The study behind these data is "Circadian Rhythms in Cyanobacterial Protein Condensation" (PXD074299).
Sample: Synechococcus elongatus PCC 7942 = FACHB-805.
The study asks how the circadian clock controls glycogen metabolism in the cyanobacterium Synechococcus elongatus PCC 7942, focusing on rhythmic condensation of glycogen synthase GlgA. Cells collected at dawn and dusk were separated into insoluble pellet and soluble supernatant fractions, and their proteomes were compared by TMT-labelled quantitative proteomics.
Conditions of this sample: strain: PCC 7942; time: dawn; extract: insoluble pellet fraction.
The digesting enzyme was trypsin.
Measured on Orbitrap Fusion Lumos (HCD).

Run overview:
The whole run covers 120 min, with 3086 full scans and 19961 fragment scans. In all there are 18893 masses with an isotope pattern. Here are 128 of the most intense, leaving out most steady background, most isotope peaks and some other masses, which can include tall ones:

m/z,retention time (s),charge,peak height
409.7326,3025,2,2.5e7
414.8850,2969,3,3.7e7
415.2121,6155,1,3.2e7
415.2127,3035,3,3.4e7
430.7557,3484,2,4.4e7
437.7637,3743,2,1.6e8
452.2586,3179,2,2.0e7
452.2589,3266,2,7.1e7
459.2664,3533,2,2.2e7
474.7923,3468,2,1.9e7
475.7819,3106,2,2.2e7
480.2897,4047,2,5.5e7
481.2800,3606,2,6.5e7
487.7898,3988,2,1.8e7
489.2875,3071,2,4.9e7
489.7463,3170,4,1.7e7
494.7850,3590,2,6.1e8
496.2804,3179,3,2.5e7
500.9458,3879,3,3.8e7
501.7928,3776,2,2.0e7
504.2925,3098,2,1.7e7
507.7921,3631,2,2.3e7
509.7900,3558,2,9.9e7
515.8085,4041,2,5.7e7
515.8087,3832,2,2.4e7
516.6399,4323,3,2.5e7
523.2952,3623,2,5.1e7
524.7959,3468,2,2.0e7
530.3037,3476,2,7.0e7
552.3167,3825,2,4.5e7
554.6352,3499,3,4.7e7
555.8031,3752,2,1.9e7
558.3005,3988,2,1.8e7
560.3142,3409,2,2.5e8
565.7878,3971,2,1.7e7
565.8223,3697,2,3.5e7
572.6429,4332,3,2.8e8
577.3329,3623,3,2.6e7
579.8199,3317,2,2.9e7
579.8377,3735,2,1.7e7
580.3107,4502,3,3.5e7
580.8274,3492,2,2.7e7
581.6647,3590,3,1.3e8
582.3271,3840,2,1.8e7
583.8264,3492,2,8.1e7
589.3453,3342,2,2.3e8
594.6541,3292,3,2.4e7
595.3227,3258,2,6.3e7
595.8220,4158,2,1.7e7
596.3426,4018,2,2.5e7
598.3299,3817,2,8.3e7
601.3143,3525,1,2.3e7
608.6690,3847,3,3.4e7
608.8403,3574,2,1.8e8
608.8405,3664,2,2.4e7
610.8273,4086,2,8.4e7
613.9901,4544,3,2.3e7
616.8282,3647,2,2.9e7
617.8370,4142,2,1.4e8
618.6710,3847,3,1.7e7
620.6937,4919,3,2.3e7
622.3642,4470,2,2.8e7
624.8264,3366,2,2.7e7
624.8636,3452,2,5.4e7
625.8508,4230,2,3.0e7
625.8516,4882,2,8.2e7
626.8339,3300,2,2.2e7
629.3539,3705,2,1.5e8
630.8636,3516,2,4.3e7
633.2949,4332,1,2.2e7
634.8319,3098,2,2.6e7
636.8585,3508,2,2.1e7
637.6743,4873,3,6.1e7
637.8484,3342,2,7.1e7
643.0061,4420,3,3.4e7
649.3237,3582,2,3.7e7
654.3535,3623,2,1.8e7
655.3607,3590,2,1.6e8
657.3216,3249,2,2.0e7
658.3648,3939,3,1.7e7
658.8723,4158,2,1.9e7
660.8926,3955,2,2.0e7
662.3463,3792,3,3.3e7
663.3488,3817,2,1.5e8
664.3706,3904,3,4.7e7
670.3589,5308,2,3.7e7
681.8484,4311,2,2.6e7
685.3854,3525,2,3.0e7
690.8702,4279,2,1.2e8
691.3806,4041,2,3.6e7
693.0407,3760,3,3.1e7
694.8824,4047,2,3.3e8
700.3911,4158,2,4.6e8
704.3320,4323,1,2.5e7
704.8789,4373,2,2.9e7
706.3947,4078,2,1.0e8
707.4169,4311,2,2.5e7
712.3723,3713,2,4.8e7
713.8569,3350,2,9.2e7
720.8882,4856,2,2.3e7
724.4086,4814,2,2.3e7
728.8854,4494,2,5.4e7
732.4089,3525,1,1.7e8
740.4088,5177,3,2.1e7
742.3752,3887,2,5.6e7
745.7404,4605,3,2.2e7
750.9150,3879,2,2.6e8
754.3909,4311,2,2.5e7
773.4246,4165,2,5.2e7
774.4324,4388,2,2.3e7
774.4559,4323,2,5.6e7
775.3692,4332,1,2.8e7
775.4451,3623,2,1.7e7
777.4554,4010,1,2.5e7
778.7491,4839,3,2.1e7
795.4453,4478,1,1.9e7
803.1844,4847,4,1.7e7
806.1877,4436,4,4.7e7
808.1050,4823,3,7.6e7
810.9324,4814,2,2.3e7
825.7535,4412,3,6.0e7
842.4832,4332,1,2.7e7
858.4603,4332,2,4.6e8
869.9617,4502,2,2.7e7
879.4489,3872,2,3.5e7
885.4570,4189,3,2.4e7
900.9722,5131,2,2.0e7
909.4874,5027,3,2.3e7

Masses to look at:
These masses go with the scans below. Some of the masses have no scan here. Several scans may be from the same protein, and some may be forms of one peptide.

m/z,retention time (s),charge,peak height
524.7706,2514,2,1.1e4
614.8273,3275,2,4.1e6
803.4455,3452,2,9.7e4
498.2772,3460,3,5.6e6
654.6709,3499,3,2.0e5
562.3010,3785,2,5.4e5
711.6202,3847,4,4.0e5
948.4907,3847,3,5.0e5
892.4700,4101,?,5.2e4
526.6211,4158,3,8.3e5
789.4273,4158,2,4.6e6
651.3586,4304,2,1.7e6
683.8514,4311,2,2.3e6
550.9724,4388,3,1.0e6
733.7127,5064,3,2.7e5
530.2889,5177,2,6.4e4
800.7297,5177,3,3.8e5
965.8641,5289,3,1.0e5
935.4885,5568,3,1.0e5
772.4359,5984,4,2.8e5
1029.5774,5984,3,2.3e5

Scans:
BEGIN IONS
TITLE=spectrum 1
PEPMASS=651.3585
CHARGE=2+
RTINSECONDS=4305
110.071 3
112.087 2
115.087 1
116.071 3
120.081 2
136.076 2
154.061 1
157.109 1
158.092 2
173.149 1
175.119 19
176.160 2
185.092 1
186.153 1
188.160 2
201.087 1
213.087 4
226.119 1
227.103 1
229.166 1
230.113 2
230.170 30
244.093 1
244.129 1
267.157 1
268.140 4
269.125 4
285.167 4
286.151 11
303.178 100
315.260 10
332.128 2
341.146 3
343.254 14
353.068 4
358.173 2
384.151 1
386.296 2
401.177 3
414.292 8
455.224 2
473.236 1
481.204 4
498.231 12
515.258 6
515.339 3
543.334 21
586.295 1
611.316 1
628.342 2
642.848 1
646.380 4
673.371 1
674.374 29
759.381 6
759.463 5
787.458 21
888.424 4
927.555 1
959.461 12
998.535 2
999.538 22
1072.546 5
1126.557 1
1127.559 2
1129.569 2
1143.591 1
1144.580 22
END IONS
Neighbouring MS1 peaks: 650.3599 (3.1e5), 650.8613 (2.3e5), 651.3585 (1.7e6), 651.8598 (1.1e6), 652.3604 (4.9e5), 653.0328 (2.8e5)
Identified fragments:
| m/z | ion |
|---|---|
| 175.12 | y1 |
| 303.18 | y2 |
| 515.26 | y4 |
| 628.34 | y5 |
| 759.38 | y6 |
| 888.42 | y7 |
| 959.46 | y8 |
| 343.25 | b1 |
| 414.29 | b2 |
| 543.33 | b3 |
| 674.37 | b4 |
| 787.46 | b5 |
| 999.54 | b7 |
| 157.11 | y1-H2O |
| 158.09 | y1-NH3 |
| 285.17 | y2-H2O |
| 286.15 | y2-NH3 |
| 401.18 | y3-NH3 |
| 498.23 | y4-NH3 |
| 611.32 | y5-NH3 |
| 315.26 | a1 |
| 386.30 | a2 |
| 515.34 | a3 |
| 646.38 | a4 |
| 759.46 | a5 |
| 642.85 | precursor-NH3++ |
| 185.09 | internal-PD-CO |
| 201.09 | internal-AE |
| 213.09 | internal-PD |
| 244.09 | internal-DQ |
| 332.13 | internal-AEM |
| 341.15 | internal-PDQ |
| 112.09 | immonium R-NH3 |
| 230.17 | tag ion |
Top candidate: (tmt)-LAEMLPDQR
How sure: confident
Source protein: Aldehyde decarbonylase (Synpcc7942_1593, Q54764)

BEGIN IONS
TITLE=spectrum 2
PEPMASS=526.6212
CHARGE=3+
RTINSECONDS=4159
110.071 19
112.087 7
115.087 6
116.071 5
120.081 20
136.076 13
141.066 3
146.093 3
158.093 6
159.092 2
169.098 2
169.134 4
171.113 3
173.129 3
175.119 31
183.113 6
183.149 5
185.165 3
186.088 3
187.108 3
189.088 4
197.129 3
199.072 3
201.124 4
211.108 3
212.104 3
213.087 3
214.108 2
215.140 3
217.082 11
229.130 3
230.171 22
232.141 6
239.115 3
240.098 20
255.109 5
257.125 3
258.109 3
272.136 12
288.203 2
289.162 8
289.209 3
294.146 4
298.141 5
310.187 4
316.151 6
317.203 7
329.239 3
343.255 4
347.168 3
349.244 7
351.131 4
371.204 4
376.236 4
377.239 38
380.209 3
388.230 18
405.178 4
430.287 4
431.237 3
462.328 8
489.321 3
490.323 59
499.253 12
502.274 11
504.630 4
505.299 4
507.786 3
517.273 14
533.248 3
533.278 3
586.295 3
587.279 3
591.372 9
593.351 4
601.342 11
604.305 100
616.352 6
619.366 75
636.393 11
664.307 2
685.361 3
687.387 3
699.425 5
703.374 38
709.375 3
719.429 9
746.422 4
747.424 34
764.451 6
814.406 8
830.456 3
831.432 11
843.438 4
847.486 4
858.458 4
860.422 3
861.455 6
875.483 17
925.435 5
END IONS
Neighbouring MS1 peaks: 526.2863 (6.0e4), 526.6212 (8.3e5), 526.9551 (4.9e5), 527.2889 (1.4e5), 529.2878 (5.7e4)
Identified fragments:
| m/z | ion |
|---|---|
| 175.12 | y1 |
| 289.16 | y2 |
| 388.23 | y3 |
| 517.27 | y4 |
| 604.31 | y5 |
| 703.37 | y6 |
| 831.43 | y7 |
| 377.24 | b1 |
| 490.32 | b2 |
| 619.37 | b3 |
| 747.42 | b4 |
| 875.48 | b5 |
| 158.09 | y1-NH3 |
| 272.14 | y2-NH3 |
| 371.20 | y3-NH3 |
| 586.30 | y5-H2O |
| 587.28 | y5-NH3 |
| 294.15 | y5-NH3++ |
| 685.36 | y6-H2O |
| 814.41 | y7-NH3 |
| 858.46 | b5-NH3 |
| 349.24 | a1 |
| 462.33 | a2 |
| 591.37 | a3 |
| 719.43 | a4 |
| 847.49 | a5 |
| 169.10 | internal-VS-H2O |
| 187.11 | internal-VS |
| 189.09 | internal-SE-CO |
| 199.07 | internal-SE-H2O |
| 217.08 | internal-SE |
| 229.13 | internal-QQ-CO |
| 240.10 | internal-EQ-H2O |
| 257.13 | internal-QQ |
| 258.11 | internal-EQ |
| 298.14 | internal-VSE-H2O |
| 316.15 | internal-VSE |
| 499.25 | internal-LEQQ |
| 112.09 | immonium R-NH3 |
| 120.08 | immonium F |
| 230.17 | tag ion |
Top candidate: (tmt)-FLEQQVSEVNR
How sure: confident
Source protein: Methyl-accepting chemotaxis sensory transducer with phytochrome sensor (Synpcc7942_0858, Q31PY1)

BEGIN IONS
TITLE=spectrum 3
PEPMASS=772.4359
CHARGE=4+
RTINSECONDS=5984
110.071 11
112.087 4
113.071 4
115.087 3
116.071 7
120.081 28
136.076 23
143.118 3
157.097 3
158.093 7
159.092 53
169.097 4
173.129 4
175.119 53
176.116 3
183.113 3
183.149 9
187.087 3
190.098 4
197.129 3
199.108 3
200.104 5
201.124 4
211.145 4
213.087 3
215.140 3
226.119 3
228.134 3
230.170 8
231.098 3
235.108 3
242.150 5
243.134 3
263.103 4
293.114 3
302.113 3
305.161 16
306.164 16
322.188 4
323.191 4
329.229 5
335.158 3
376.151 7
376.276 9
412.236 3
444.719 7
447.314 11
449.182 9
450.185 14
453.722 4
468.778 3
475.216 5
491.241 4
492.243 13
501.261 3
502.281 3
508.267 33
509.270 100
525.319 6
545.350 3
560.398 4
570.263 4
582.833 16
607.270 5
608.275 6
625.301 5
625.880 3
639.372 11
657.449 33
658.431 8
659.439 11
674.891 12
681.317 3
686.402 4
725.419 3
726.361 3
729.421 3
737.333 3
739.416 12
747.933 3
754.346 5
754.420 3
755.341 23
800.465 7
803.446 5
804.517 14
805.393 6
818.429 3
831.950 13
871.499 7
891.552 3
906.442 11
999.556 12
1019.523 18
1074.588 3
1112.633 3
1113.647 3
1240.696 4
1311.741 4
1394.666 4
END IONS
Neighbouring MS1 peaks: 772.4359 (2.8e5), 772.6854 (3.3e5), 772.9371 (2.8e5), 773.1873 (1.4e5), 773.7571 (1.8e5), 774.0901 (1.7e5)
Identified fragments:
| m/z | ion |
|---|---|
| 175.12 | y1 |
| 729.42 | y6 |
| 800.47 | y7 |
| 871.50 | y8 |
| 999.56 | y9 |
| 1112.63 | y10 |
| 1240.70 | y11 |
| 1311.74 | y12 |
| 686.40 | b4 |
| 412.24 | b5++ |
| 468.78 | b6++ |
| 525.32 | b7++ |
| 582.83 | b8++ |
| 639.37 | b9++ |
| 674.89 | b10++ |
| 739.42 | b11++ |
| 803.45 | b12++ |
| 831.95 | b13++ |
| 158.09 | y1-NH3 |
| 242.15 | internal-GIA |
| 110.07 | immonium H |
| 112.09 | immonium R-NH3 |
| 230.17 | tag ion |
| 1113.65 | y10 13C |
Top candidate: (tmt)-TQLNHILDLAEQGIAQIQAAQLEALR
How sure: confident
Source protein: Ribonuclease PH (rph, Q31PB6)

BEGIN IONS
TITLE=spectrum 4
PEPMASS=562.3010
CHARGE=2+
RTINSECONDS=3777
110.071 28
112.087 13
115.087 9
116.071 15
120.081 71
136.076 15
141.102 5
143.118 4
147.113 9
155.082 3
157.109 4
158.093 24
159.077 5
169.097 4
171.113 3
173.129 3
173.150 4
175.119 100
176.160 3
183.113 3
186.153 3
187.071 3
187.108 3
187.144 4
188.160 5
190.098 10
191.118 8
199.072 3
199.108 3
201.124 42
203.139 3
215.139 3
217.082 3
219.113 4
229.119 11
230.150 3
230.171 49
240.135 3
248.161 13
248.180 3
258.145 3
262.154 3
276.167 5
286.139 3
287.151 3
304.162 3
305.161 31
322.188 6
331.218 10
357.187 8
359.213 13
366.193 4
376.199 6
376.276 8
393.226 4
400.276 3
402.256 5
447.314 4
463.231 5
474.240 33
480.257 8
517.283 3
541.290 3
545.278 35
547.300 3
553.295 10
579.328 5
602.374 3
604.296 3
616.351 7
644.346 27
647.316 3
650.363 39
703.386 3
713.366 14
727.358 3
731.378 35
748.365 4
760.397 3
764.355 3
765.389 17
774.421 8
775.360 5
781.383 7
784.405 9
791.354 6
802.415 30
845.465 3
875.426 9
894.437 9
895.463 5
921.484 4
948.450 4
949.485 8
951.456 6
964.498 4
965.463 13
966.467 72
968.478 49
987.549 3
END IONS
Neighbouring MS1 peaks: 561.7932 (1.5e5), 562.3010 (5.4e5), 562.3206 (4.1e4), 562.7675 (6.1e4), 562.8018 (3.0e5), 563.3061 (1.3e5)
Identified fragments:
| m/z | ion |
|---|---|
| 175.12 | y1 |
| 322.19 | y2 |
| 393.23 | y3 |
| 480.26 | y4 |
| 579.33 | y5 |
| 650.36 | y6 |
| 765.39 | y7 |
| 359.21 | b1 |
| 474.24 | b2 |
| 545.28 | b3 |
| 644.35 | b4 |
| 731.38 | b5 |
| 802.42 | b6 |
| 949.49 | b7 |
| 157.11 | y1-H2O |
| 158.09 | y1-NH3 |
| 305.16 | y2-NH3 |
| 376.20 | y3-NH3 |
| 463.23 | y4-NH3 |
| 748.37 | y7-NH3 |
| 713.37 | b5-H2O |
| 784.41 | b6-H2O |
| 331.22 | a1 |
| 517.28 | a3 |
| 616.35 | a4 |
| 703.39 | a5 |
| 774.42 | a6 |
| 921.48 | a7 |
| 553.30 | precursor-H2O++ |
| 143.12 | internal-AV-CO |
| 159.08 | internal-SA |
| 169.10 | internal-VS-H2O |
| 171.11 | internal-AV |
| 187.07 | internal-DA |
| 187.11 | internal-VS |
| 191.12 | internal-AF-CO |
| 219.11 | internal-AF |
| 240.14 | internal-AVS-H2O |
| 258.15 | internal-AVS |
| 286.14 | internal-DAV |
| 112.09 | immonium R-NH3 |
| 120.08 | immonium F |
| 230.17 | tag ion |
Top candidate: (tmt)-EDAVSAFR
How sure: confident
Source protein: Biosynthetic arginine decarboxylase (speA, Q31PF2)

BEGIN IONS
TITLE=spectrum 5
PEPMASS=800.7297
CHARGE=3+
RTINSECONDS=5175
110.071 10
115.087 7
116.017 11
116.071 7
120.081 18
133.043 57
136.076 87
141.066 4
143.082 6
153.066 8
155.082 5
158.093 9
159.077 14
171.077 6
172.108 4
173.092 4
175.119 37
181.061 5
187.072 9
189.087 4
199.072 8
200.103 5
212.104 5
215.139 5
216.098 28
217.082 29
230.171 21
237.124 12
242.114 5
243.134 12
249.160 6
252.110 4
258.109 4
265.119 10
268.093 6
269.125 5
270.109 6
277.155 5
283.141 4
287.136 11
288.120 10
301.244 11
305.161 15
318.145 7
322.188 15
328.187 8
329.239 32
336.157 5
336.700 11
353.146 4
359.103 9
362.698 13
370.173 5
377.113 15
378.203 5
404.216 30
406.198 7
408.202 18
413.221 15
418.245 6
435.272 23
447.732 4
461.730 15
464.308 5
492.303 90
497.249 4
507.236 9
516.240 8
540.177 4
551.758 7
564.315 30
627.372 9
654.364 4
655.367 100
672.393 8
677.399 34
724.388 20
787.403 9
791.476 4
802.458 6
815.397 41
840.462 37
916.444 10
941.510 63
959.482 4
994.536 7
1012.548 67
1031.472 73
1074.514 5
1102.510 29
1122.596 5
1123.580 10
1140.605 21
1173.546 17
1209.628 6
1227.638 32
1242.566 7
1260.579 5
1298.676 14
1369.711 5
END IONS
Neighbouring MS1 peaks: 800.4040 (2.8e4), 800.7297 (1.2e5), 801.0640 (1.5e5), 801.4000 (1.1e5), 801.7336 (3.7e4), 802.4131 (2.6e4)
Identified fragments:
| m/z | ion |
|---|---|
| 175.12 | y1 |
| 322.19 | y2 |
| 435.27 | y3 |
| 564.32 | y4 |
| 677.40 | y5 |
| 840.46 | y6 |
| 941.51 | y7 |
| 1012.55 | y8 |
| 1140.61 | y9 |
| 1227.64 | y10 |
| 1298.68 | y11 |
| 1369.71 | y12 |
| 329.24 | b1 |
| 492.30 | b2 |
| 655.37 | b3 |
| 815.40 | b4 |
| 916.44 | b5 |
| 1031.47 | b6 |
| 1102.51 | b7 |
| 1173.55 | b8 |
| 1260.58 | b9 |
| 158.09 | y1-NH3 |
| 305.16 | y2-NH3 |
| 418.25 | y3-NH3 |
| 994.54 | y8-H2O |
| 1122.60 | y9-H2O |
| 1123.58 | y9-NH3 |
| 1209.63 | y10-H2O |
| 1242.57 | b9-H2O |
| 301.24 | a1 |
| 464.31 | a2 |
| 627.37 | a3 |
| 787.40 | a4 |
| 1074.51 | a7 |
| 115.09 | internal-AA-CO |
| 141.07 | internal-AS-H2O |
| 143.08 | internal-AA |
| 155.08 | internal-AT-H2O |
| 159.08 | internal-AS |
| 172.11 | internal-QA-CO |
| 173.09 | internal-AT |
| 187.07 | internal-DA |
| 189.09 | internal-TD-CO |
| 199.07 | internal-TD-H2O |
| 200.10 | internal-QA |
| 215.14 | internal-IE-CO |
| 216.10 | internal-SQ |
| 217.08 | internal-TD |
| 237.12 | internal-TY-CO |
| 243.13 | internal-IE |
| 249.16 | internal-YI-CO |
| 258.11 | internal-DAA |
| 265.12 | internal-TY |
| 269.13 | internal-ASQ-H2O |
| 270.11 | internal-TDA-H2O |
| 277.16 | internal-YI |
| 287.14 | internal-ASQ |
| 288.12 | internal-TDA |
| 318.15 | internal-ATY-H2O |
| 336.16 | internal-ATY |
| 359.10 | internal-C(cam)TD-H2O |
| 377.11 | internal-C(cam)TD |
| 378.20 | internal-TYI |
| 406.20 | internal-YIE |
| 540.18 | internal-YC(cam)TD |
| 120.08 | immonium F |
| 133.04 | immonium C(cam) |
| 136.08 | immonium Y |
| 230.17 | tag ion |
Top candidate: (tmt)-VYYC(cam)TDAASQATYIELFR
How sure: confident
Source protein: ATP-binding region, ATPase-like (SEM0037, Q79N42)

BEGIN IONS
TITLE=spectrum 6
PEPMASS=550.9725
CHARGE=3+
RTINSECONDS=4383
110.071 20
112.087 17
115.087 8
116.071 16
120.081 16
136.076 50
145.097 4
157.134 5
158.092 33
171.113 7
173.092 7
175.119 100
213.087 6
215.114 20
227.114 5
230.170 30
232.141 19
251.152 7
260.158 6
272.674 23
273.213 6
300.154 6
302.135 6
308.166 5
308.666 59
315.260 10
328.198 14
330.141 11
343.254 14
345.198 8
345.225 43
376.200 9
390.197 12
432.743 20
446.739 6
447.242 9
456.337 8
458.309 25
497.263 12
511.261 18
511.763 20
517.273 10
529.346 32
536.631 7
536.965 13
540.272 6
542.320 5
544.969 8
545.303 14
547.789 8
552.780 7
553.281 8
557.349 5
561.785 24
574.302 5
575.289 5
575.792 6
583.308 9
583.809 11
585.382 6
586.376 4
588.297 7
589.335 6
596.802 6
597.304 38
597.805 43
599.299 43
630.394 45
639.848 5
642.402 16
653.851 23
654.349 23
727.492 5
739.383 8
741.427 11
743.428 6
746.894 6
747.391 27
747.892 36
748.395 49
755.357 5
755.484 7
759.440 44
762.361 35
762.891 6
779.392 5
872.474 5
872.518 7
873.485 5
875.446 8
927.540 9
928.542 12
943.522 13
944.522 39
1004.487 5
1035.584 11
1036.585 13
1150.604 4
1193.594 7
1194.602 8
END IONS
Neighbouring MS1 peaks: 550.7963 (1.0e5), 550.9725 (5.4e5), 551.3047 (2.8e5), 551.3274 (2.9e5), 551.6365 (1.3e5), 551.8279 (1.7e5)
Identified fragments:
| m/z | ion |
|---|---|
| 175.12 | y1 |
| 232.14 | y2 |
| 345.23 | y3 |
| 458.31 | y4 |
| 529.35 | y5 |
| 630.39 | y6 |
| 759.44 | y7 |
| 872.52 | y8 |
| 1035.58 | y9 |
| 1150.60 | y10 |
| 345.20 | b1 |
| 251.15 | b2++ |
| 308.67 | b3++ |
| 779.39 | b4 |
| 390.20 | b4++ |
| 446.74 | b5++ |
| 511.26 | b6++ |
| 561.79 | b7++ |
| 1193.59 | b8 |
| 597.30 | b8++ |
| 653.85 | b9++ |
| 158.09 | y1-NH3 |
| 215.11 | y2-NH3 |
| 328.20 | y3-NH3 |
| 741.43 | y7-H2O |
| 599.30 | b3-NH3 |
| 300.15 | b3-NH3++ |
| 762.36 | b4-NH3 |
| 875.45 | b5-NH3 |
| 1004.49 | b6-NH3 |
| 552.78 | b7-H2O++ |
| 588.30 | b8-H2O++ |
| 544.97 | precursor-H2O+++ |
| 145.10 | internal-TA-CO |
| 171.11 | internal-LG |
| 173.09 | internal-TA |
| 302.14 | internal-ETA |
| 112.09 | immonium R-NH3 |
| 136.08 | immonium Y |
| 230.17 | tag ion |
| 511.76 | b6++ 13C |
| 545.30 | precursor-H2O+++ 13C |
| 553.28 | b7-H2O++ 13C |
| 597.81 | b8++ 13C |
| 654.35 | b9++ 13C |
| 1036.59 | y9 13C |
| 1194.60 | b8 13C |
Top candidate: (tmt)-DRDYIETAILGR
How sure: confident
Source protein: Biosynthetic arginine decarboxylase (speA, Q31PF2)
Likely co-fragmented peptide: (tmt)-LLEGLGDR/2 at m/z 551.33, with b2 456.34, y5 517.27, b3 585.38, b4 642.40, b5 755.48, b7 927.54

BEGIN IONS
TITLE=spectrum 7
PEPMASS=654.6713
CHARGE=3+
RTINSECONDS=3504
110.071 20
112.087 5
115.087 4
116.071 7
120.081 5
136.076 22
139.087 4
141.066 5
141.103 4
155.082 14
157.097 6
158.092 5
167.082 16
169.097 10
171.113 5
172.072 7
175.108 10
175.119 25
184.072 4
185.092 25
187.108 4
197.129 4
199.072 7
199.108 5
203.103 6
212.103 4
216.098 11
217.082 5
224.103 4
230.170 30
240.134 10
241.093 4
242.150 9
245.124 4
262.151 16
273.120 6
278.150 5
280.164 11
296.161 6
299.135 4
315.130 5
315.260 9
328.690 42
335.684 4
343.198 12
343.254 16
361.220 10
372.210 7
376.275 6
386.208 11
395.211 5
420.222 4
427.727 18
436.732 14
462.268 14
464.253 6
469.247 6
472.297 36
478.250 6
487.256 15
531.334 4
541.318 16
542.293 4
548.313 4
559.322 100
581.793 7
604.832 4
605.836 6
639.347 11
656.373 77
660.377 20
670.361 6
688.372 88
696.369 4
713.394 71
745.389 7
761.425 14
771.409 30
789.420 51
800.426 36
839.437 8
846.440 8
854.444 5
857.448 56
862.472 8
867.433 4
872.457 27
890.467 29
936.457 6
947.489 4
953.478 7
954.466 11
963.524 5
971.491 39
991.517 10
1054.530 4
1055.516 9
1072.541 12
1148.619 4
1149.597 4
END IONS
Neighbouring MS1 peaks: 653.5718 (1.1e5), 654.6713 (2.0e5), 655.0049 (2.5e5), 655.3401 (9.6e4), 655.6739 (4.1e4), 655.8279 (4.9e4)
Identified fragments:
| m/z | ion |
|---|---|
| 175.12 | y1 |
| 262.15 | y2 |
| 361.22 | y3 |
| 462.27 | y4 |
| 280.16 | y5++ |
| 656.37 | y6 |
| 328.69 | y6++ |
| 713.39 | y7 |
| 800.43 | y8 |
| 857.45 | y9 |
| 971.49 | y10 |
| 1072.54 | y11 |
| 343.25 | b1 |
| 472.30 | b2 |
| 688.37 | b4 |
| 789.42 | b5 |
| 890.47 | b6 |
| 991.52 | b7 |
| 158.09 | y1-NH3 |
| 245.12 | y2-NH3 |
| 542.29 | y5-NH3 |
| 639.35 | y6-NH3 |
| 696.37 | y7-NH3 |
| 839.44 | y9-H2O |
| 420.22 | y9-H2O++ |
| 953.48 | y10-H2O |
| 954.47 | y10-NH3 |
| 1054.53 | y11-H2O |
| 1055.52 | y11-NH3 |
| 541.32 | b3-H2O |
| 670.36 | b4-H2O |
| 771.41 | b5-H2O |
| 872.46 | b6-H2O |
| 315.26 | a1 |
| 531.33 | a3 |
| 660.38 | a4 |
| 761.43 | a5 |
| 862.47 | a6 |
| 963.52 | a7 |
| 155.08 | internal-GP |
| 169.10 | internal-VS-H2O |
| 171.11 | internal-PT-CO |
| 172.07 | internal-NG |
| 175.11 | internal-TT-CO |
| 185.09 | internal-TT-H2O |
| 187.11 | internal-VS |
| 199.07 | internal-ES-H2O |
| 199.11 | internal-PT |
| 203.10 | internal-TT |
| 216.10 | internal-TN |
| 217.08 | internal-ES |
| 273.12 | internal-TNG |
| 278.15 | internal-PPT-H2O |
| 296.16 | internal-PPT |
| 299.14 | internal-GSGP |
| 112.09 | immonium R-NH3 |
| 230.17 | tag ion |
Top candidate: (tmt)-IESETTTNGSGPPTVSR
How sure: confident
Source protein: General secretion pathway protein D (Synpcc7942_2450, Q31KD9)

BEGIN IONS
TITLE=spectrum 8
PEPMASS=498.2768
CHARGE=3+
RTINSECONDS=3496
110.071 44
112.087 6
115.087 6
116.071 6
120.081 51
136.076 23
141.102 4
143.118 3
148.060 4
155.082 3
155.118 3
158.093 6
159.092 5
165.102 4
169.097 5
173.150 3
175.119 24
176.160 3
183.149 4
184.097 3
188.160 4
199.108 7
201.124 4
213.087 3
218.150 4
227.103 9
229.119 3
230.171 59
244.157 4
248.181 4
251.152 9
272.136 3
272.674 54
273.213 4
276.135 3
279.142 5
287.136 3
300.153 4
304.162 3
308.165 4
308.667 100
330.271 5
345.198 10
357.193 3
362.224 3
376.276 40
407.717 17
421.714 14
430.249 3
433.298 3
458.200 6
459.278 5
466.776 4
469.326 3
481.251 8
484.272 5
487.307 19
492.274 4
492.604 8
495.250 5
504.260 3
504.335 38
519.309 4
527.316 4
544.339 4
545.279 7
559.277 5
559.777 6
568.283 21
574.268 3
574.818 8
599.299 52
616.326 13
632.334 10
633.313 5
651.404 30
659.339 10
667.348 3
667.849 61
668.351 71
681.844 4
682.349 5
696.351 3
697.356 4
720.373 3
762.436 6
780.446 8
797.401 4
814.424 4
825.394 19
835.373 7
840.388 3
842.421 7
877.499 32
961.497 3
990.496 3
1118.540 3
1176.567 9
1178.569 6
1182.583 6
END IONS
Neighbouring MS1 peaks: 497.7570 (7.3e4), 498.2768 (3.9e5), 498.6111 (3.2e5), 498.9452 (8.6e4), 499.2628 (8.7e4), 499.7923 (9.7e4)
Identified fragments:
| m/z | ion |
|---|---|
| 376.28 | y1 |
| 504.34 | y2 |
| 651.40 | y3 |
| 780.45 | y4 |
| 877.50 | y5 |
| 574.82 | y7++ |
| 345.20 | b1 |
| 251.15 | b2++ |
| 616.33 | b3 |
| 308.67 | b3++ |
| 357.19 | b4++ |
| 842.42 | b5 |
| 421.71 | b5++ |
| 495.25 | b6++ |
| 559.28 | b7++ |
| 487.31 | y2-NH3 |
| 244.16 | y2-NH3++ |
| 762.44 | y4-H2O |
| 430.25 | y5-H2O++ |
| 484.27 | b2-NH3 |
| 599.30 | b3-NH3 |
| 300.15 | b3-NH3++ |
| 696.35 | b4-NH3 |
| 825.39 | b5-NH3 |
| 814.42 | a5 |
| 492.27 | precursor-H2O+++ |
| 492.60 | precursor-NH3+++ |
| 199.11 | internal-PE-CO |
| 213.09 | internal-DP |
| 227.10 | internal-PE |
| 272.14 | internal-RD |
| 276.14 | internal-FQ |
| 112.09 | immonium R-NH3 |
| 120.08 | immonium F |
| 230.17 | tag ion |
| 559.78 | b7++ 13C |
Top candidate: (tmt)-DRDPEFQK(tmt)
How sure: confident
Source protein: Ferrochelatase (hemH, Q31S00)

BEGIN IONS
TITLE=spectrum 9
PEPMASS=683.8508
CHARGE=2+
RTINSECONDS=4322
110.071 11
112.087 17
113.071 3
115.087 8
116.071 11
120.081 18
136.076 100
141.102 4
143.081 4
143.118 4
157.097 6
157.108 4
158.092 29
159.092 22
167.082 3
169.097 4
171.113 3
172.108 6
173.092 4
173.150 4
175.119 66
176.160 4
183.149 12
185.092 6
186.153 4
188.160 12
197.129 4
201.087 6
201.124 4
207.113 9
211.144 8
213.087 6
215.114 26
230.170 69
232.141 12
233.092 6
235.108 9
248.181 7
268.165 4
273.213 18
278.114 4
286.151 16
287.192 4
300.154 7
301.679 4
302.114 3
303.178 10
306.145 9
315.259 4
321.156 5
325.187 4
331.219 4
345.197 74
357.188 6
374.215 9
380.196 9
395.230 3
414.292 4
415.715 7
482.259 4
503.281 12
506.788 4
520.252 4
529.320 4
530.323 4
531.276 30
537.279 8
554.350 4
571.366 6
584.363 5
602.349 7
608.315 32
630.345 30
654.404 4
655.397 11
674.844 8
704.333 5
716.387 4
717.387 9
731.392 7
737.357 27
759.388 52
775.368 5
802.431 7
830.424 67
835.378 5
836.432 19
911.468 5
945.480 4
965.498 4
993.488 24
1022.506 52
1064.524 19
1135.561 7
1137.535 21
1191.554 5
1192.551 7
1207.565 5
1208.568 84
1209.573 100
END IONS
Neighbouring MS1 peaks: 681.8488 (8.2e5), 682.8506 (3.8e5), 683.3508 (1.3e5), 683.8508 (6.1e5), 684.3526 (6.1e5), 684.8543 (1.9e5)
Identified fragments:
| m/z | ion |
|---|---|
| 175.12 | y1 |
| 232.14 | y2 |
| 303.18 | y3 |
| 374.22 | y4 |
| 537.28 | y5 |
| 608.32 | y6 |
| 737.36 | y7 |
| 836.43 | y8 |
| 1022.51 | y9 |
| 345.20 | b1 |
| 531.28 | b2 |
| 630.35 | b3 |
| 759.39 | b4 |
| 830.42 | b5 |
| 993.49 | b6 |
| 1064.52 | b7 |
| 1135.56 | b8 |
| 157.11 | y1-H2O |
| 158.09 | y1-NH3 |
| 215.11 | y2-NH3 |
| 286.15 | y3-NH3 |
| 357.19 | y4-NH3 |
| 520.25 | y5-NH3 |
| 503.28 | a2 |
| 602.35 | a3 |
| 731.39 | a4 |
| 802.43 | a5 |
| 965.50 | a6 |
| 674.84 | precursor-H2O++ |
| 115.09 | internal-AA-CO |
| 143.08 | internal-AA |
| 173.09 | internal-EA-CO |
| 201.09 | internal-EA |
| 207.11 | internal-AY-CO |
| 235.11 | internal-AY |
| 300.15 | internal-VEA |
| 306.15 | internal-AYA |
| 112.09 | immonium R-NH3 |
| 136.08 | immonium Y |
| 159.09 | immonium W |
| 230.17 | tag ion |
Top candidate: (tmt)-DWVEAYAAGR
How sure: confident
Source protein: Methyl-accepting chemotaxis sensory transducer with phytochrome sensor (Synpcc7942_0858, Q31PY1)

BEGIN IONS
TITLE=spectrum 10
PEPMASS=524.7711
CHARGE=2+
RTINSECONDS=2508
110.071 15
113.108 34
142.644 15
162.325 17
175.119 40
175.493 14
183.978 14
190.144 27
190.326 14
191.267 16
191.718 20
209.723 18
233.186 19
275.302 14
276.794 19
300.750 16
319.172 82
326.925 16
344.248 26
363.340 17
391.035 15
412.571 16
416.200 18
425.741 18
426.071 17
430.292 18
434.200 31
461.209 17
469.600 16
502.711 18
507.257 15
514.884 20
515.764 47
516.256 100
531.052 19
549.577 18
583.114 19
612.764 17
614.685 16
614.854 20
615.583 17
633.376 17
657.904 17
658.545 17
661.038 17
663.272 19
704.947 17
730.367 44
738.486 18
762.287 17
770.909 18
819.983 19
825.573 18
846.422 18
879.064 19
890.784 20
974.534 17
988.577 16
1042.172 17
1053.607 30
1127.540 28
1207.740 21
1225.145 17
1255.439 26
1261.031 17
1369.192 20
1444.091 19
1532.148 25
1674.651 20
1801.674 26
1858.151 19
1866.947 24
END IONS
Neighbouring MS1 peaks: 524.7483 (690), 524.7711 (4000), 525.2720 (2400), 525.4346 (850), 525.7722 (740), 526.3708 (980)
Identified fragments:
| m/z | ion |
|---|---|
| 175.12 | y1 |
| 319.17 | y3 |
| 434.20 | y4 |
| 663.27 | y6 |
| 730.37 | b4 |
| 515.76 | precursor-H2O++ |
| 516.26 | precursor-NH3++ |
Top candidate: (tmt)-RNDDGSR
How sure: leaning
Source protein: Co-chaperonin GroES (groES, P22880), if the peptide is right

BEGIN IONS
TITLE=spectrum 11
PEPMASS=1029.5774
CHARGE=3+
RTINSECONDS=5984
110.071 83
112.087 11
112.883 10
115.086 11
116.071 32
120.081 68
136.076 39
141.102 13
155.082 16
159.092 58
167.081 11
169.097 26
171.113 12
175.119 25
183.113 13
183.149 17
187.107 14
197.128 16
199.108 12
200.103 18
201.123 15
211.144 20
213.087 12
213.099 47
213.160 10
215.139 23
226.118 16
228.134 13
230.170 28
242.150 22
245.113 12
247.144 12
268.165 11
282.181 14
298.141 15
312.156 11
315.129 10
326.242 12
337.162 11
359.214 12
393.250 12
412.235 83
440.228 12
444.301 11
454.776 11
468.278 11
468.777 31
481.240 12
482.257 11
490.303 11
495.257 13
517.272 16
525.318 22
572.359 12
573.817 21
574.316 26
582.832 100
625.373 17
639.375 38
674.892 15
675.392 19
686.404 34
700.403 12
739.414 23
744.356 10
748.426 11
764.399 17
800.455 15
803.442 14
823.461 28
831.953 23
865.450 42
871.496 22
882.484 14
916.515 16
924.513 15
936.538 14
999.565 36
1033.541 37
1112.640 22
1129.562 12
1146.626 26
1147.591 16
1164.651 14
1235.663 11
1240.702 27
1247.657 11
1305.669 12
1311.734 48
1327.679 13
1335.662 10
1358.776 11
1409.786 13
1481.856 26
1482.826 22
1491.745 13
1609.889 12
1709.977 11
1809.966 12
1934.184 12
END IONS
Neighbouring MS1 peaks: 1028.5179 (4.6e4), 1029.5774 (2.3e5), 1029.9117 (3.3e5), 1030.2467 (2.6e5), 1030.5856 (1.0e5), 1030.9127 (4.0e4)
Same neutral mass as scan 3, at another charge and at about the same time. Shared peaks include scan 3's b13++, y1, y7, y8, y9, y10, y11 and y12.
Identified fragments:
| m/z | ion |
|---|---|
| 175.12 | y1 |
| 800.46 | y7 |
| 871.50 | y8 |
| 999.57 | y9 |
| 1112.64 | y10 |
| 1240.70 | y11 |
| 1311.73 | y12 |
| 1481.86 | y14 |
| 1609.89 | y15 |
| 1809.97 | y17 |
| 572.36 | b3 |
| 686.40 | b4 |
| 823.46 | b5 |
| 412.24 | b5++ |
| 936.54 | b6 |
| 468.78 | b6++ |
| 525.32 | b7++ |
| 1164.65 | b8 |
| 582.83 | b8++ |
| 639.38 | b9++ |
| 674.89 | b10++ |
| 739.41 | b11++ |
| 803.44 | b12++ |
| 831.95 | b13++ |
| 574.32 | b8-NH3++ |
| 171.11 | internal-GI |
| 200.10 | internal-AQ |
| 228.13 | internal-LN |
| 242.15 | internal-QL |
| 315.13 | internal-EQG |
| 110.07 | immonium H |
| 112.09 | immonium R-NH3 |
| 230.17 | tag ion |
| 675.39 | b10++ 13C |
Top candidate: (tmt)-TQLNHILDLAEQGIAQIQAAQLEALR
How sure: confident
Source protein: Ribonuclease PH (rph, Q31PB6)

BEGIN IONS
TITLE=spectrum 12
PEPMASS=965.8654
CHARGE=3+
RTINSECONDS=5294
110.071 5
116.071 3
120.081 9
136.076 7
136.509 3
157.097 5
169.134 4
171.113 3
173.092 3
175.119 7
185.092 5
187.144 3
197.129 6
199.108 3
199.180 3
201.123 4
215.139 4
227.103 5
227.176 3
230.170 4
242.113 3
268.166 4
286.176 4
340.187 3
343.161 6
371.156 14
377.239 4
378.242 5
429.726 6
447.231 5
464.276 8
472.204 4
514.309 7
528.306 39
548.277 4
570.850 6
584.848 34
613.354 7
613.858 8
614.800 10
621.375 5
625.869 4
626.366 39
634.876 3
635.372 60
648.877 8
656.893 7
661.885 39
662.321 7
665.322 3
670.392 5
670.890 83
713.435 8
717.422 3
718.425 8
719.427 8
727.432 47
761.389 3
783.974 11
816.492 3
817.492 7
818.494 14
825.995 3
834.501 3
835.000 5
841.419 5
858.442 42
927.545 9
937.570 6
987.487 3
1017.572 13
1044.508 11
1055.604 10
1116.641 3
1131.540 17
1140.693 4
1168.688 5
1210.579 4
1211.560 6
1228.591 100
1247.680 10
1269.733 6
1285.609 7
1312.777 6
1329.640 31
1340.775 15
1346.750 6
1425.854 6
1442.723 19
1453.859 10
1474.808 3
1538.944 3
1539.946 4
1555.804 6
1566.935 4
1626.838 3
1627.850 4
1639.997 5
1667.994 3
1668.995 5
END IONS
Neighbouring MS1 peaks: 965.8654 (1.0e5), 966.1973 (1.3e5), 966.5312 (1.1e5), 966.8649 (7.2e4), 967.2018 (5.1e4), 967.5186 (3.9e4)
Identified fragments:
| m/z | ion |
|---|---|
| 175.12 | y1 |
| 447.23 | y4 |
| 548.28 | y5 |
| 662.32 | y6 |
| 761.39 | y7 |
| 858.44 | y8 |
| 429.73 | y8++ |
| 987.49 | y9 |
| 1044.51 | y10 |
| 1131.54 | y11 |
| 1228.59 | y12 |
| 614.80 | y12++ |
| 1329.64 | y13 |
| 665.32 | y13++ |
| 1442.72 | y14 |
| 1555.80 | y15 |
| 1626.84 | y16 |
| 927.55 | b6 |
| 464.28 | b6++ |
| 1055.60 | b7 |
| 528.31 | b7++ |
| 1168.69 | b8 |
| 584.85 | b8++ |
| 1269.73 | b9 |
| 635.37 | b9++ |
| 1340.78 | b10 |
| 670.89 | b10++ |
| 1453.86 | b11 |
| 727.43 | b11++ |
| 1566.94 | b12 |
| 783.97 | b12++ |
| 1667.99 | b13 |
| 834.50 | b13++ |
| 841.42 | y8-NH3 |
| 1210.58 | y12-H2O |
| 1211.56 | y12-NH3 |
| 626.37 | b9-H2O++ |
| 661.89 | b10-H2O++ |
| 718.43 | b11-H2O++ |
| 1140.69 | a8 |
| 1312.78 | a10 |
| 1425.85 | a11 |
| 1538.94 | a12 |
| 1640.00 | a13 |
| 157.10 | internal-PS-CO |
| 169.13 | internal-PV-CO |
| 171.11 | internal-TP-CO |
| 173.09 | internal-TA |
| 185.09 | internal-PS |
| 187.14 | internal-LT-CO |
| 197.13 | internal-PV |
| 199.11 | internal-TP |
| 199.18 | internal-LL-CO |
| 215.14 | internal-LT |
| 227.10 | internal-EP |
| 227.18 | internal-LL |
| 242.11 | internal-PSG |
| 268.17 | internal-LTA-H2O |
| 286.18 | internal-LTA |
| 343.16 | internal-TPSG |
| 371.16 | internal-PSGE |
| 230.17 | tag ion |
| 835.00 | b13++ 13C |
| 1539.95 | a12 13C |
| 1627.85 | y16 13C |
| 1669.00 | b13 13C |
Top candidate: (tmt)-RVEALEQLTALLTPSGEPVNTSANR
How sure: confident
Source protein: Plasmid maintenance protein (pmaB, Q53573)

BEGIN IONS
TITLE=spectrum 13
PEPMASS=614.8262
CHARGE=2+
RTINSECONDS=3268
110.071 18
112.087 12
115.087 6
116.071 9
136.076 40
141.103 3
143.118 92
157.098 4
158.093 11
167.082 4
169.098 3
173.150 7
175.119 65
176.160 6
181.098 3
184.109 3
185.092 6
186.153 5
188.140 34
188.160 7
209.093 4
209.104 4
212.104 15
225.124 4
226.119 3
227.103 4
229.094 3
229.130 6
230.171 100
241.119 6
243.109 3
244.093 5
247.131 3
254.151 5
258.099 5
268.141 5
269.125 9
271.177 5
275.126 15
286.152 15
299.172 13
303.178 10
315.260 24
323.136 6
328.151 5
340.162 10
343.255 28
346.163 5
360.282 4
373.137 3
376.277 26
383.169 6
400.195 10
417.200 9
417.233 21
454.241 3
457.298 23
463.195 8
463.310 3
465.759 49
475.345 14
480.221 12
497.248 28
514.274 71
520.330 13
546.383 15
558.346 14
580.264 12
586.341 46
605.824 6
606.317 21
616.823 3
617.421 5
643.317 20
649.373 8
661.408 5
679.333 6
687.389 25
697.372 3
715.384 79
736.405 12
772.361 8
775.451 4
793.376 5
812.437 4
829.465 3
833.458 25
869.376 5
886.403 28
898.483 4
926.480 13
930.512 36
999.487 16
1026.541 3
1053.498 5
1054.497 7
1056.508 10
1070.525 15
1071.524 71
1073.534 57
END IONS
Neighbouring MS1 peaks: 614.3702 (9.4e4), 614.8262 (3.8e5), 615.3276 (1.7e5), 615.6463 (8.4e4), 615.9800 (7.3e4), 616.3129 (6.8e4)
Identified fragments:
| m/z | ion |
|---|---|
| 175.12 | y1 |
| 303.18 | y2 |
| 514.27 | y4 |
| 643.32 | y5 |
| 772.36 | y6 |
| 886.40 | y7 |
| 343.26 | b1 |
| 457.30 | b2 |
| 586.34 | b3 |
| 715.38 | b4 |
| 812.44 | b5 |
| 926.48 | b6 |
| 158.09 | y1-NH3 |
| 286.15 | y2-NH3 |
| 400.20 | y3-NH3 |
| 497.25 | y4-NH3 |
| 869.38 | y7-NH3 |
| 697.37 | b4-H2O |
| 315.26 | a1 |
| 558.35 | a3 |
| 687.39 | a4 |
| 898.48 | a6 |
| 605.82 | precursor-H2O++ |
| 606.32 | precursor-NH3++ |
| 340.16 | internal-PNQ |
| 373.14 | internal-NEE |
| 112.09 | immonium R-NH3 |
| 230.17 | tag ion |
Top candidate: (tmt)-LNEEPNQR
How sure: confident
Source protein: Biosynthetic arginine decarboxylase (speA, Q31PF2)

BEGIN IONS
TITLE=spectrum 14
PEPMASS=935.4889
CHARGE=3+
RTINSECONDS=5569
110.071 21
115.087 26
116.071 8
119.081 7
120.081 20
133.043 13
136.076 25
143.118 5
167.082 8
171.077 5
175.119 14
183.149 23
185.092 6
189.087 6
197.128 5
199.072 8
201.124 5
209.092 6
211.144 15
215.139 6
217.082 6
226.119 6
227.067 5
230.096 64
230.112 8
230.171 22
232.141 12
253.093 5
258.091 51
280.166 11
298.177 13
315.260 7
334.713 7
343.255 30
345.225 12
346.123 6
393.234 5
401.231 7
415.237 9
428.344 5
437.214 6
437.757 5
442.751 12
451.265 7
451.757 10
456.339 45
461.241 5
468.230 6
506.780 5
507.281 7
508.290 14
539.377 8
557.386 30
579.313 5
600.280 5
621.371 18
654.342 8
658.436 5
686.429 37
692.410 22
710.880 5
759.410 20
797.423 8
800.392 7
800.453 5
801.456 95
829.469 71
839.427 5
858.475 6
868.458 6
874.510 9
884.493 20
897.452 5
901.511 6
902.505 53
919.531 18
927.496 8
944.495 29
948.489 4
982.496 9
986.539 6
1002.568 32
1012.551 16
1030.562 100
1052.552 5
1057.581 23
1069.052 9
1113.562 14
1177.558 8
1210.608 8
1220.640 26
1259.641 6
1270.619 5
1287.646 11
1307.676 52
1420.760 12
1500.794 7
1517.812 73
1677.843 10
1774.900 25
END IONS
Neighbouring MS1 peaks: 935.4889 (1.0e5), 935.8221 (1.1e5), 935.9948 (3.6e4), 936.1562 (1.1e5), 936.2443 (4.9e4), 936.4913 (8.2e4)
Identified fragments:
| m/z | ion |
|---|---|
| 175.12 | y1 |
| 232.14 | y2 |
| 345.23 | y3 |
| 508.29 | y4 |
| 621.37 | y5 |
| 692.41 | y6 |
| 829.47 | y7 |
| 415.24 | y7++ |
| 944.50 | y8 |
| 1057.58 | y9 |
| 1220.64 | y10 |
| 1307.68 | y11 |
| 654.34 | y11++ |
| 1420.76 | y12 |
| 710.88 | y12++ |
| 1517.81 | y13 |
| 759.41 | y13++ |
| 1677.84 | y14 |
| 839.43 | y14++ |
| 1774.90 | y15 |
| 343.26 | b1 |
| 456.34 | b2 |
| 557.39 | b3 |
| 686.43 | b4 |
| 801.46 | b5 |
| 902.51 | b6 |
| 1030.56 | b7 |
| 1287.65 | b9 |
| 1500.79 | y13-NH3 |
| 539.38 | b3-H2O |
| 884.49 | b6-H2O |
| 1012.55 | b7-H2O |
| 1270.62 | b9-NH3 |
| 315.26 | a1 |
| 428.34 | a2 |
| 658.44 | a4 |
| 874.51 | a6 |
| 1002.57 | a7 |
| 1259.64 | a9 |
| 183.15 | internal-PL-CO |
| 189.09 | internal-DT-CO |
| 197.13 | internal-IT-H2O |
| 199.07 | internal-DT-H2O |
| 201.12 | internal-LS |
| 211.14 | internal-PL |
| 215.14 | internal-IT |
| 217.08 | internal-DT |
| 226.12 | internal-QP |
| 230.10 | internal-PC(cam)-CO |
| 230.11 | internal-TQ |
| 253.09 | internal-DH |
| 258.09 | internal-PC(cam) |
| 280.17 | internal-PLS-H2O |
| 298.18 | internal-PLS |
| 346.12 | internal-TED |
| 437.21 | internal-LDHA |
| 461.24 | internal-PLSY |
| 468.23 | internal-PC(cam)PL |
| 110.07 | immonium H |
| 133.04 | immonium C(cam) |
| 136.08 | immonium Y |
| 230.17 | tag ion |
Top candidate: (tmt)-LITEDTQPC(cam)PLSYLDHALYLGR
How sure: confident
Source protein: Ap-4-A phosphorylase II-like protein (SEF0040, Q8KPQ5)

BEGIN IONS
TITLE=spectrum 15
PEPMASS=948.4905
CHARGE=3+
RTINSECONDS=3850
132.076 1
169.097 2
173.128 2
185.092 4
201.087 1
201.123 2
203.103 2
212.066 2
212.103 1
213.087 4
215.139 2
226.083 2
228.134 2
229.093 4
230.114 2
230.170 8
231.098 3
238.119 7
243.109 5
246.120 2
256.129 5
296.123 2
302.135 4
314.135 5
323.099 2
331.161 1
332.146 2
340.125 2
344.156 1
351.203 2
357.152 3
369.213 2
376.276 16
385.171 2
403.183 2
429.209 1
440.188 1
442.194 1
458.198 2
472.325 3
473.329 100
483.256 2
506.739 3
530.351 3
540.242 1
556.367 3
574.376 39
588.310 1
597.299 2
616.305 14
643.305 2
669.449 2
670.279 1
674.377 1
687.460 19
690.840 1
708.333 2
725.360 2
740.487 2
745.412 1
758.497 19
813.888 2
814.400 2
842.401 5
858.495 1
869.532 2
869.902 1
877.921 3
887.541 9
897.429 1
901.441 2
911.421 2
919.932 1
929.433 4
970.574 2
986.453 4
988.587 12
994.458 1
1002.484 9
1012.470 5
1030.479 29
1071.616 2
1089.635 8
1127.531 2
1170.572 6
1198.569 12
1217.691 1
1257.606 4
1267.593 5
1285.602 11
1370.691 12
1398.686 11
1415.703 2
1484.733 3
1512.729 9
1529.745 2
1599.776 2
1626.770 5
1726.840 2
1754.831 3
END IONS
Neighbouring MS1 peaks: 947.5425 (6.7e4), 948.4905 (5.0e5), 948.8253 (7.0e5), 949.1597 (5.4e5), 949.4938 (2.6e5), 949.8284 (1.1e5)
Identified fragments:
| m/z | ion |
|---|---|
| 376.28 | y1 |
| 473.33 | y2 |
| 574.38 | y3 |
| 687.46 | y4 |
| 758.50 | y5 |
| 887.54 | y6 |
| 988.59 | y7 |
| 1089.64 | y8 |
| 1217.69 | y9 |
| 231.10 | b2 |
| 332.15 | b3 |
| 616.31 | b5 |
| 842.40 | b7 |
| 929.43 | b8 |
| 1030.48 | b9 |
| 1127.53 | b10 |
| 1198.57 | b11 |
| 1285.60 | b12 |
| 643.31 | b12++ |
| 1398.69 | b13 |
| 1512.73 | b14 |
| 1626.77 | b15 |
| 813.89 | b15++ |
| 1754.83 | b16 |
| 877.92 | b16++ |
| 556.37 | y3-H2O |
| 669.45 | y4-H2O |
| 740.49 | y5-H2O |
| 869.53 | y6-H2O |
| 970.57 | y7-H2O |
| 1071.62 | y8-H2O |
| 213.09 | b2-H2O |
| 314.14 | b3-H2O |
| 442.19 | b4-H2O |
| 911.42 | b8-H2O |
| 1012.47 | b9-H2O |
| 506.74 | b9-H2O++ |
| 1267.59 | b12-H2O |
| 690.84 | b13-H2O++ |
| 919.93 | b17-NH3++ |
| 203.10 | a2 |
| 588.31 | a5 |
| 814.40 | a7 |
| 901.44 | a8 |
| 1002.48 | a9 |
| 1170.57 | a11 |
| 1257.61 | a12 |
| 1370.69 | a13 |
| 1484.73 | a14 |
| 1726.84 | a16 |
| 169.10 | internal-PA |
| 173.13 | internal-SI-CO |
| 201.09 | internal-EA |
| 201.12 | internal-SI |
| 212.10 | internal-TQ-H2O |
| 215.14 | internal-LT |
| 228.13 | internal-IN |
| 229.09 | internal-NN |
| 230.11 | internal-TQ |
| 238.12 | internal-PAS-H2O |
| 243.11 | internal-NQ |
| 256.13 | internal-PAS |
| 302.14 | internal-TEA |
| 331.16 | internal-TTQ |
| 344.16 | internal-NQT |
| 357.15 | internal-NNQ |
| 369.21 | internal-PASI |
| 403.18 | internal-TTEA |
| 429.21 | internal-SINN |
| 458.20 | internal-NNQT |
| 483.26 | internal-PASIN |
| 597.30 | internal-PASINN |
| 230.17 | tag ion |
Top candidate: (ac)-STTQRPESTPASINNQTTEALTPK(tmt)
How sure: confident
Source protein: Methyl-accepting chemotaxis sensory transducer with phytochrome sensor (Synpcc7942_0858, Q31PY1)

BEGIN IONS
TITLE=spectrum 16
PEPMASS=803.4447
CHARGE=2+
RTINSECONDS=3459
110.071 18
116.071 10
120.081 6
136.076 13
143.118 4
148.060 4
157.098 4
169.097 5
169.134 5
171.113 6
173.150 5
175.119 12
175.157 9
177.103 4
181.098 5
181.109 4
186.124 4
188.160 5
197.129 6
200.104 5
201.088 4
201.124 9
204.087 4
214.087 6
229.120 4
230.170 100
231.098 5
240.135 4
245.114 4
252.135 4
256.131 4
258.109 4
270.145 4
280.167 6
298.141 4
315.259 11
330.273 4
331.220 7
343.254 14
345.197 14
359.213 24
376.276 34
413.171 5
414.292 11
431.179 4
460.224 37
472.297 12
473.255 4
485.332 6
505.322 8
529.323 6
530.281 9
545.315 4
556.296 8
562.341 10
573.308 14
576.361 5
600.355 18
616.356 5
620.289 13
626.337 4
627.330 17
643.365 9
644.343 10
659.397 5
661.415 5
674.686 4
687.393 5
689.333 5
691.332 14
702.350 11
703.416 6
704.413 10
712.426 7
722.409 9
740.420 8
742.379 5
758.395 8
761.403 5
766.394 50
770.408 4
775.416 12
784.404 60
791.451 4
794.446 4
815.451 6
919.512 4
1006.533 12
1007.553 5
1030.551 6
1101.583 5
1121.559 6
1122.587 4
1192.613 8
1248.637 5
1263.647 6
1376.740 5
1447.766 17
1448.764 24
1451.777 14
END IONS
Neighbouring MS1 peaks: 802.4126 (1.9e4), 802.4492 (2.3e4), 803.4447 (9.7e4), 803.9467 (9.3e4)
Identified fragments:
| m/z | ion |
|---|---|
| 376.28 | y1 |
| 505.32 | y2 |
| 576.36 | y3 |
| 704.41 | y4 |
| 791.45 | y5 |
| 919.51 | y6 |
| 1006.53 | y7 |
| 1121.56 | y8 |
| 1192.61 | y9 |
| 1263.65 | y10 |
| 343.25 | b1 |
| 414.29 | b2 |
| 485.33 | b3 |
| 600.36 | b4 |
| 687.39 | b5 |
| 815.45 | b6 |
| 1030.55 | b8 |
| 1101.58 | b9 |
| 315.26 | a1 |
| 659.40 | a5 |
| 794.45 | precursor-H2O++ |
| 230.17 | tag ion |
| 1007.55 | y7 13C |
Top candidate: (tmt)-LAADSQSQAEK(tmt)
How sure: confident
Source protein: Methyl-accepting chemotaxis sensory transducer with phytochrome sensor (Synpcc7942_0858, Q31PY1)

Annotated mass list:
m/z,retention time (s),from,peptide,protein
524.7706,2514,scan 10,(tmt)-RNDDGSR (uncertain),"groES, if the peptide is right"
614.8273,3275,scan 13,(tmt)-LNEEPNQR,speA
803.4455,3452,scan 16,(tmt)-LAADSQSQAEK(tmt),Methyl-accepting chemotaxis sensory transducer with phytochrome sensor (Q31PY1)
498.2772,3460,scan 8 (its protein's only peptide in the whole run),(tmt)-DRDPEFQK(tmt),hemH (rests on one peptide)
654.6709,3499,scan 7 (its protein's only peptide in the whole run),(tmt)-IESETTTNGSGPPTVSR,General secretion pathway protein D (Q31KD9) (rests on one peptide)
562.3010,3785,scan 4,(tmt)-EDAVSAFR,speA
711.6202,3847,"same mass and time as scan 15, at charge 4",(ac)-STTQRPESTPASINNQTTEALTPK(tmt),Methyl-accepting chemotaxis sensory transducer with phytochrome sensor (Q31PY1)
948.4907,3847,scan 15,(ac)-STTQRPESTPASINNQTTEALTPK(tmt),Methyl-accepting chemotaxis sensory transducer with phytochrome sensor (Q31PY1)
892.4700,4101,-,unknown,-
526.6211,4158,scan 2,(tmt)-FLEQQVSEVNR,Methyl-accepting chemotaxis sensory transducer with phytochrome sensor (Q31PY1)
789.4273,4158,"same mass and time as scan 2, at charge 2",(tmt)-FLEQQVSEVNR,Methyl-accepting chemotaxis sensory transducer with phytochrome sensor (Q31PY1)
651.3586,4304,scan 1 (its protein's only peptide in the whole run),(tmt)-LAEMLPDQR,Synpcc7942_1593 (rests on one peptide)
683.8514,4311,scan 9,(tmt)-DWVEAYAAGR,Methyl-accepting chemotaxis sensory transducer with phytochrome sensor (Q31PY1)
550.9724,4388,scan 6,(tmt)-DRDYIETAILGR,speA
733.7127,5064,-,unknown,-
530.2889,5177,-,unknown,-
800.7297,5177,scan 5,(tmt)-VYYC(cam)TDAASQATYIELFR,"ATP-binding region, ATPase-like (Q79N42)"
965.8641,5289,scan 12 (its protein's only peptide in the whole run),(tmt)-RVEALEQLTALLTPSGEPVNTSANR,pmaB (rests on one peptide)
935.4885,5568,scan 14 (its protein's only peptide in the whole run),(tmt)-LITEDTQPC(cam)PLSYLDHALYLGR,Ap-4-A phosphorylase II-like protein (Q8KPQ5) (rests on one peptide)
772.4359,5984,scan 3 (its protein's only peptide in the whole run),(tmt)-TQLNHILDLAEQGIAQIQAAQLEALR,rph (rests on one peptide)
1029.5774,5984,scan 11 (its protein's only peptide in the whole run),(tmt)-TQLNHILDLAEQGIAQIQAAQLEALR,rph (rests on one peptide)

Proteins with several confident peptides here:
- Scans 2, 9, 15 and 16: 4 peptides of Methyl-accepting chemotaxis sensory transducer with phytochrome sensor (Synpcc7942_0858, Q31PY1). These scans cover residues 2-25, 448-457, 707-717 and 1148-1158 of its 1406 residues.
- Scans 4, 6 and 13: 3 peptides of Biosynthetic arginine decarboxylase (speA, Q31PF2). These scans cover residues 167-178, 416-423 and 499-506 of its 647 residues.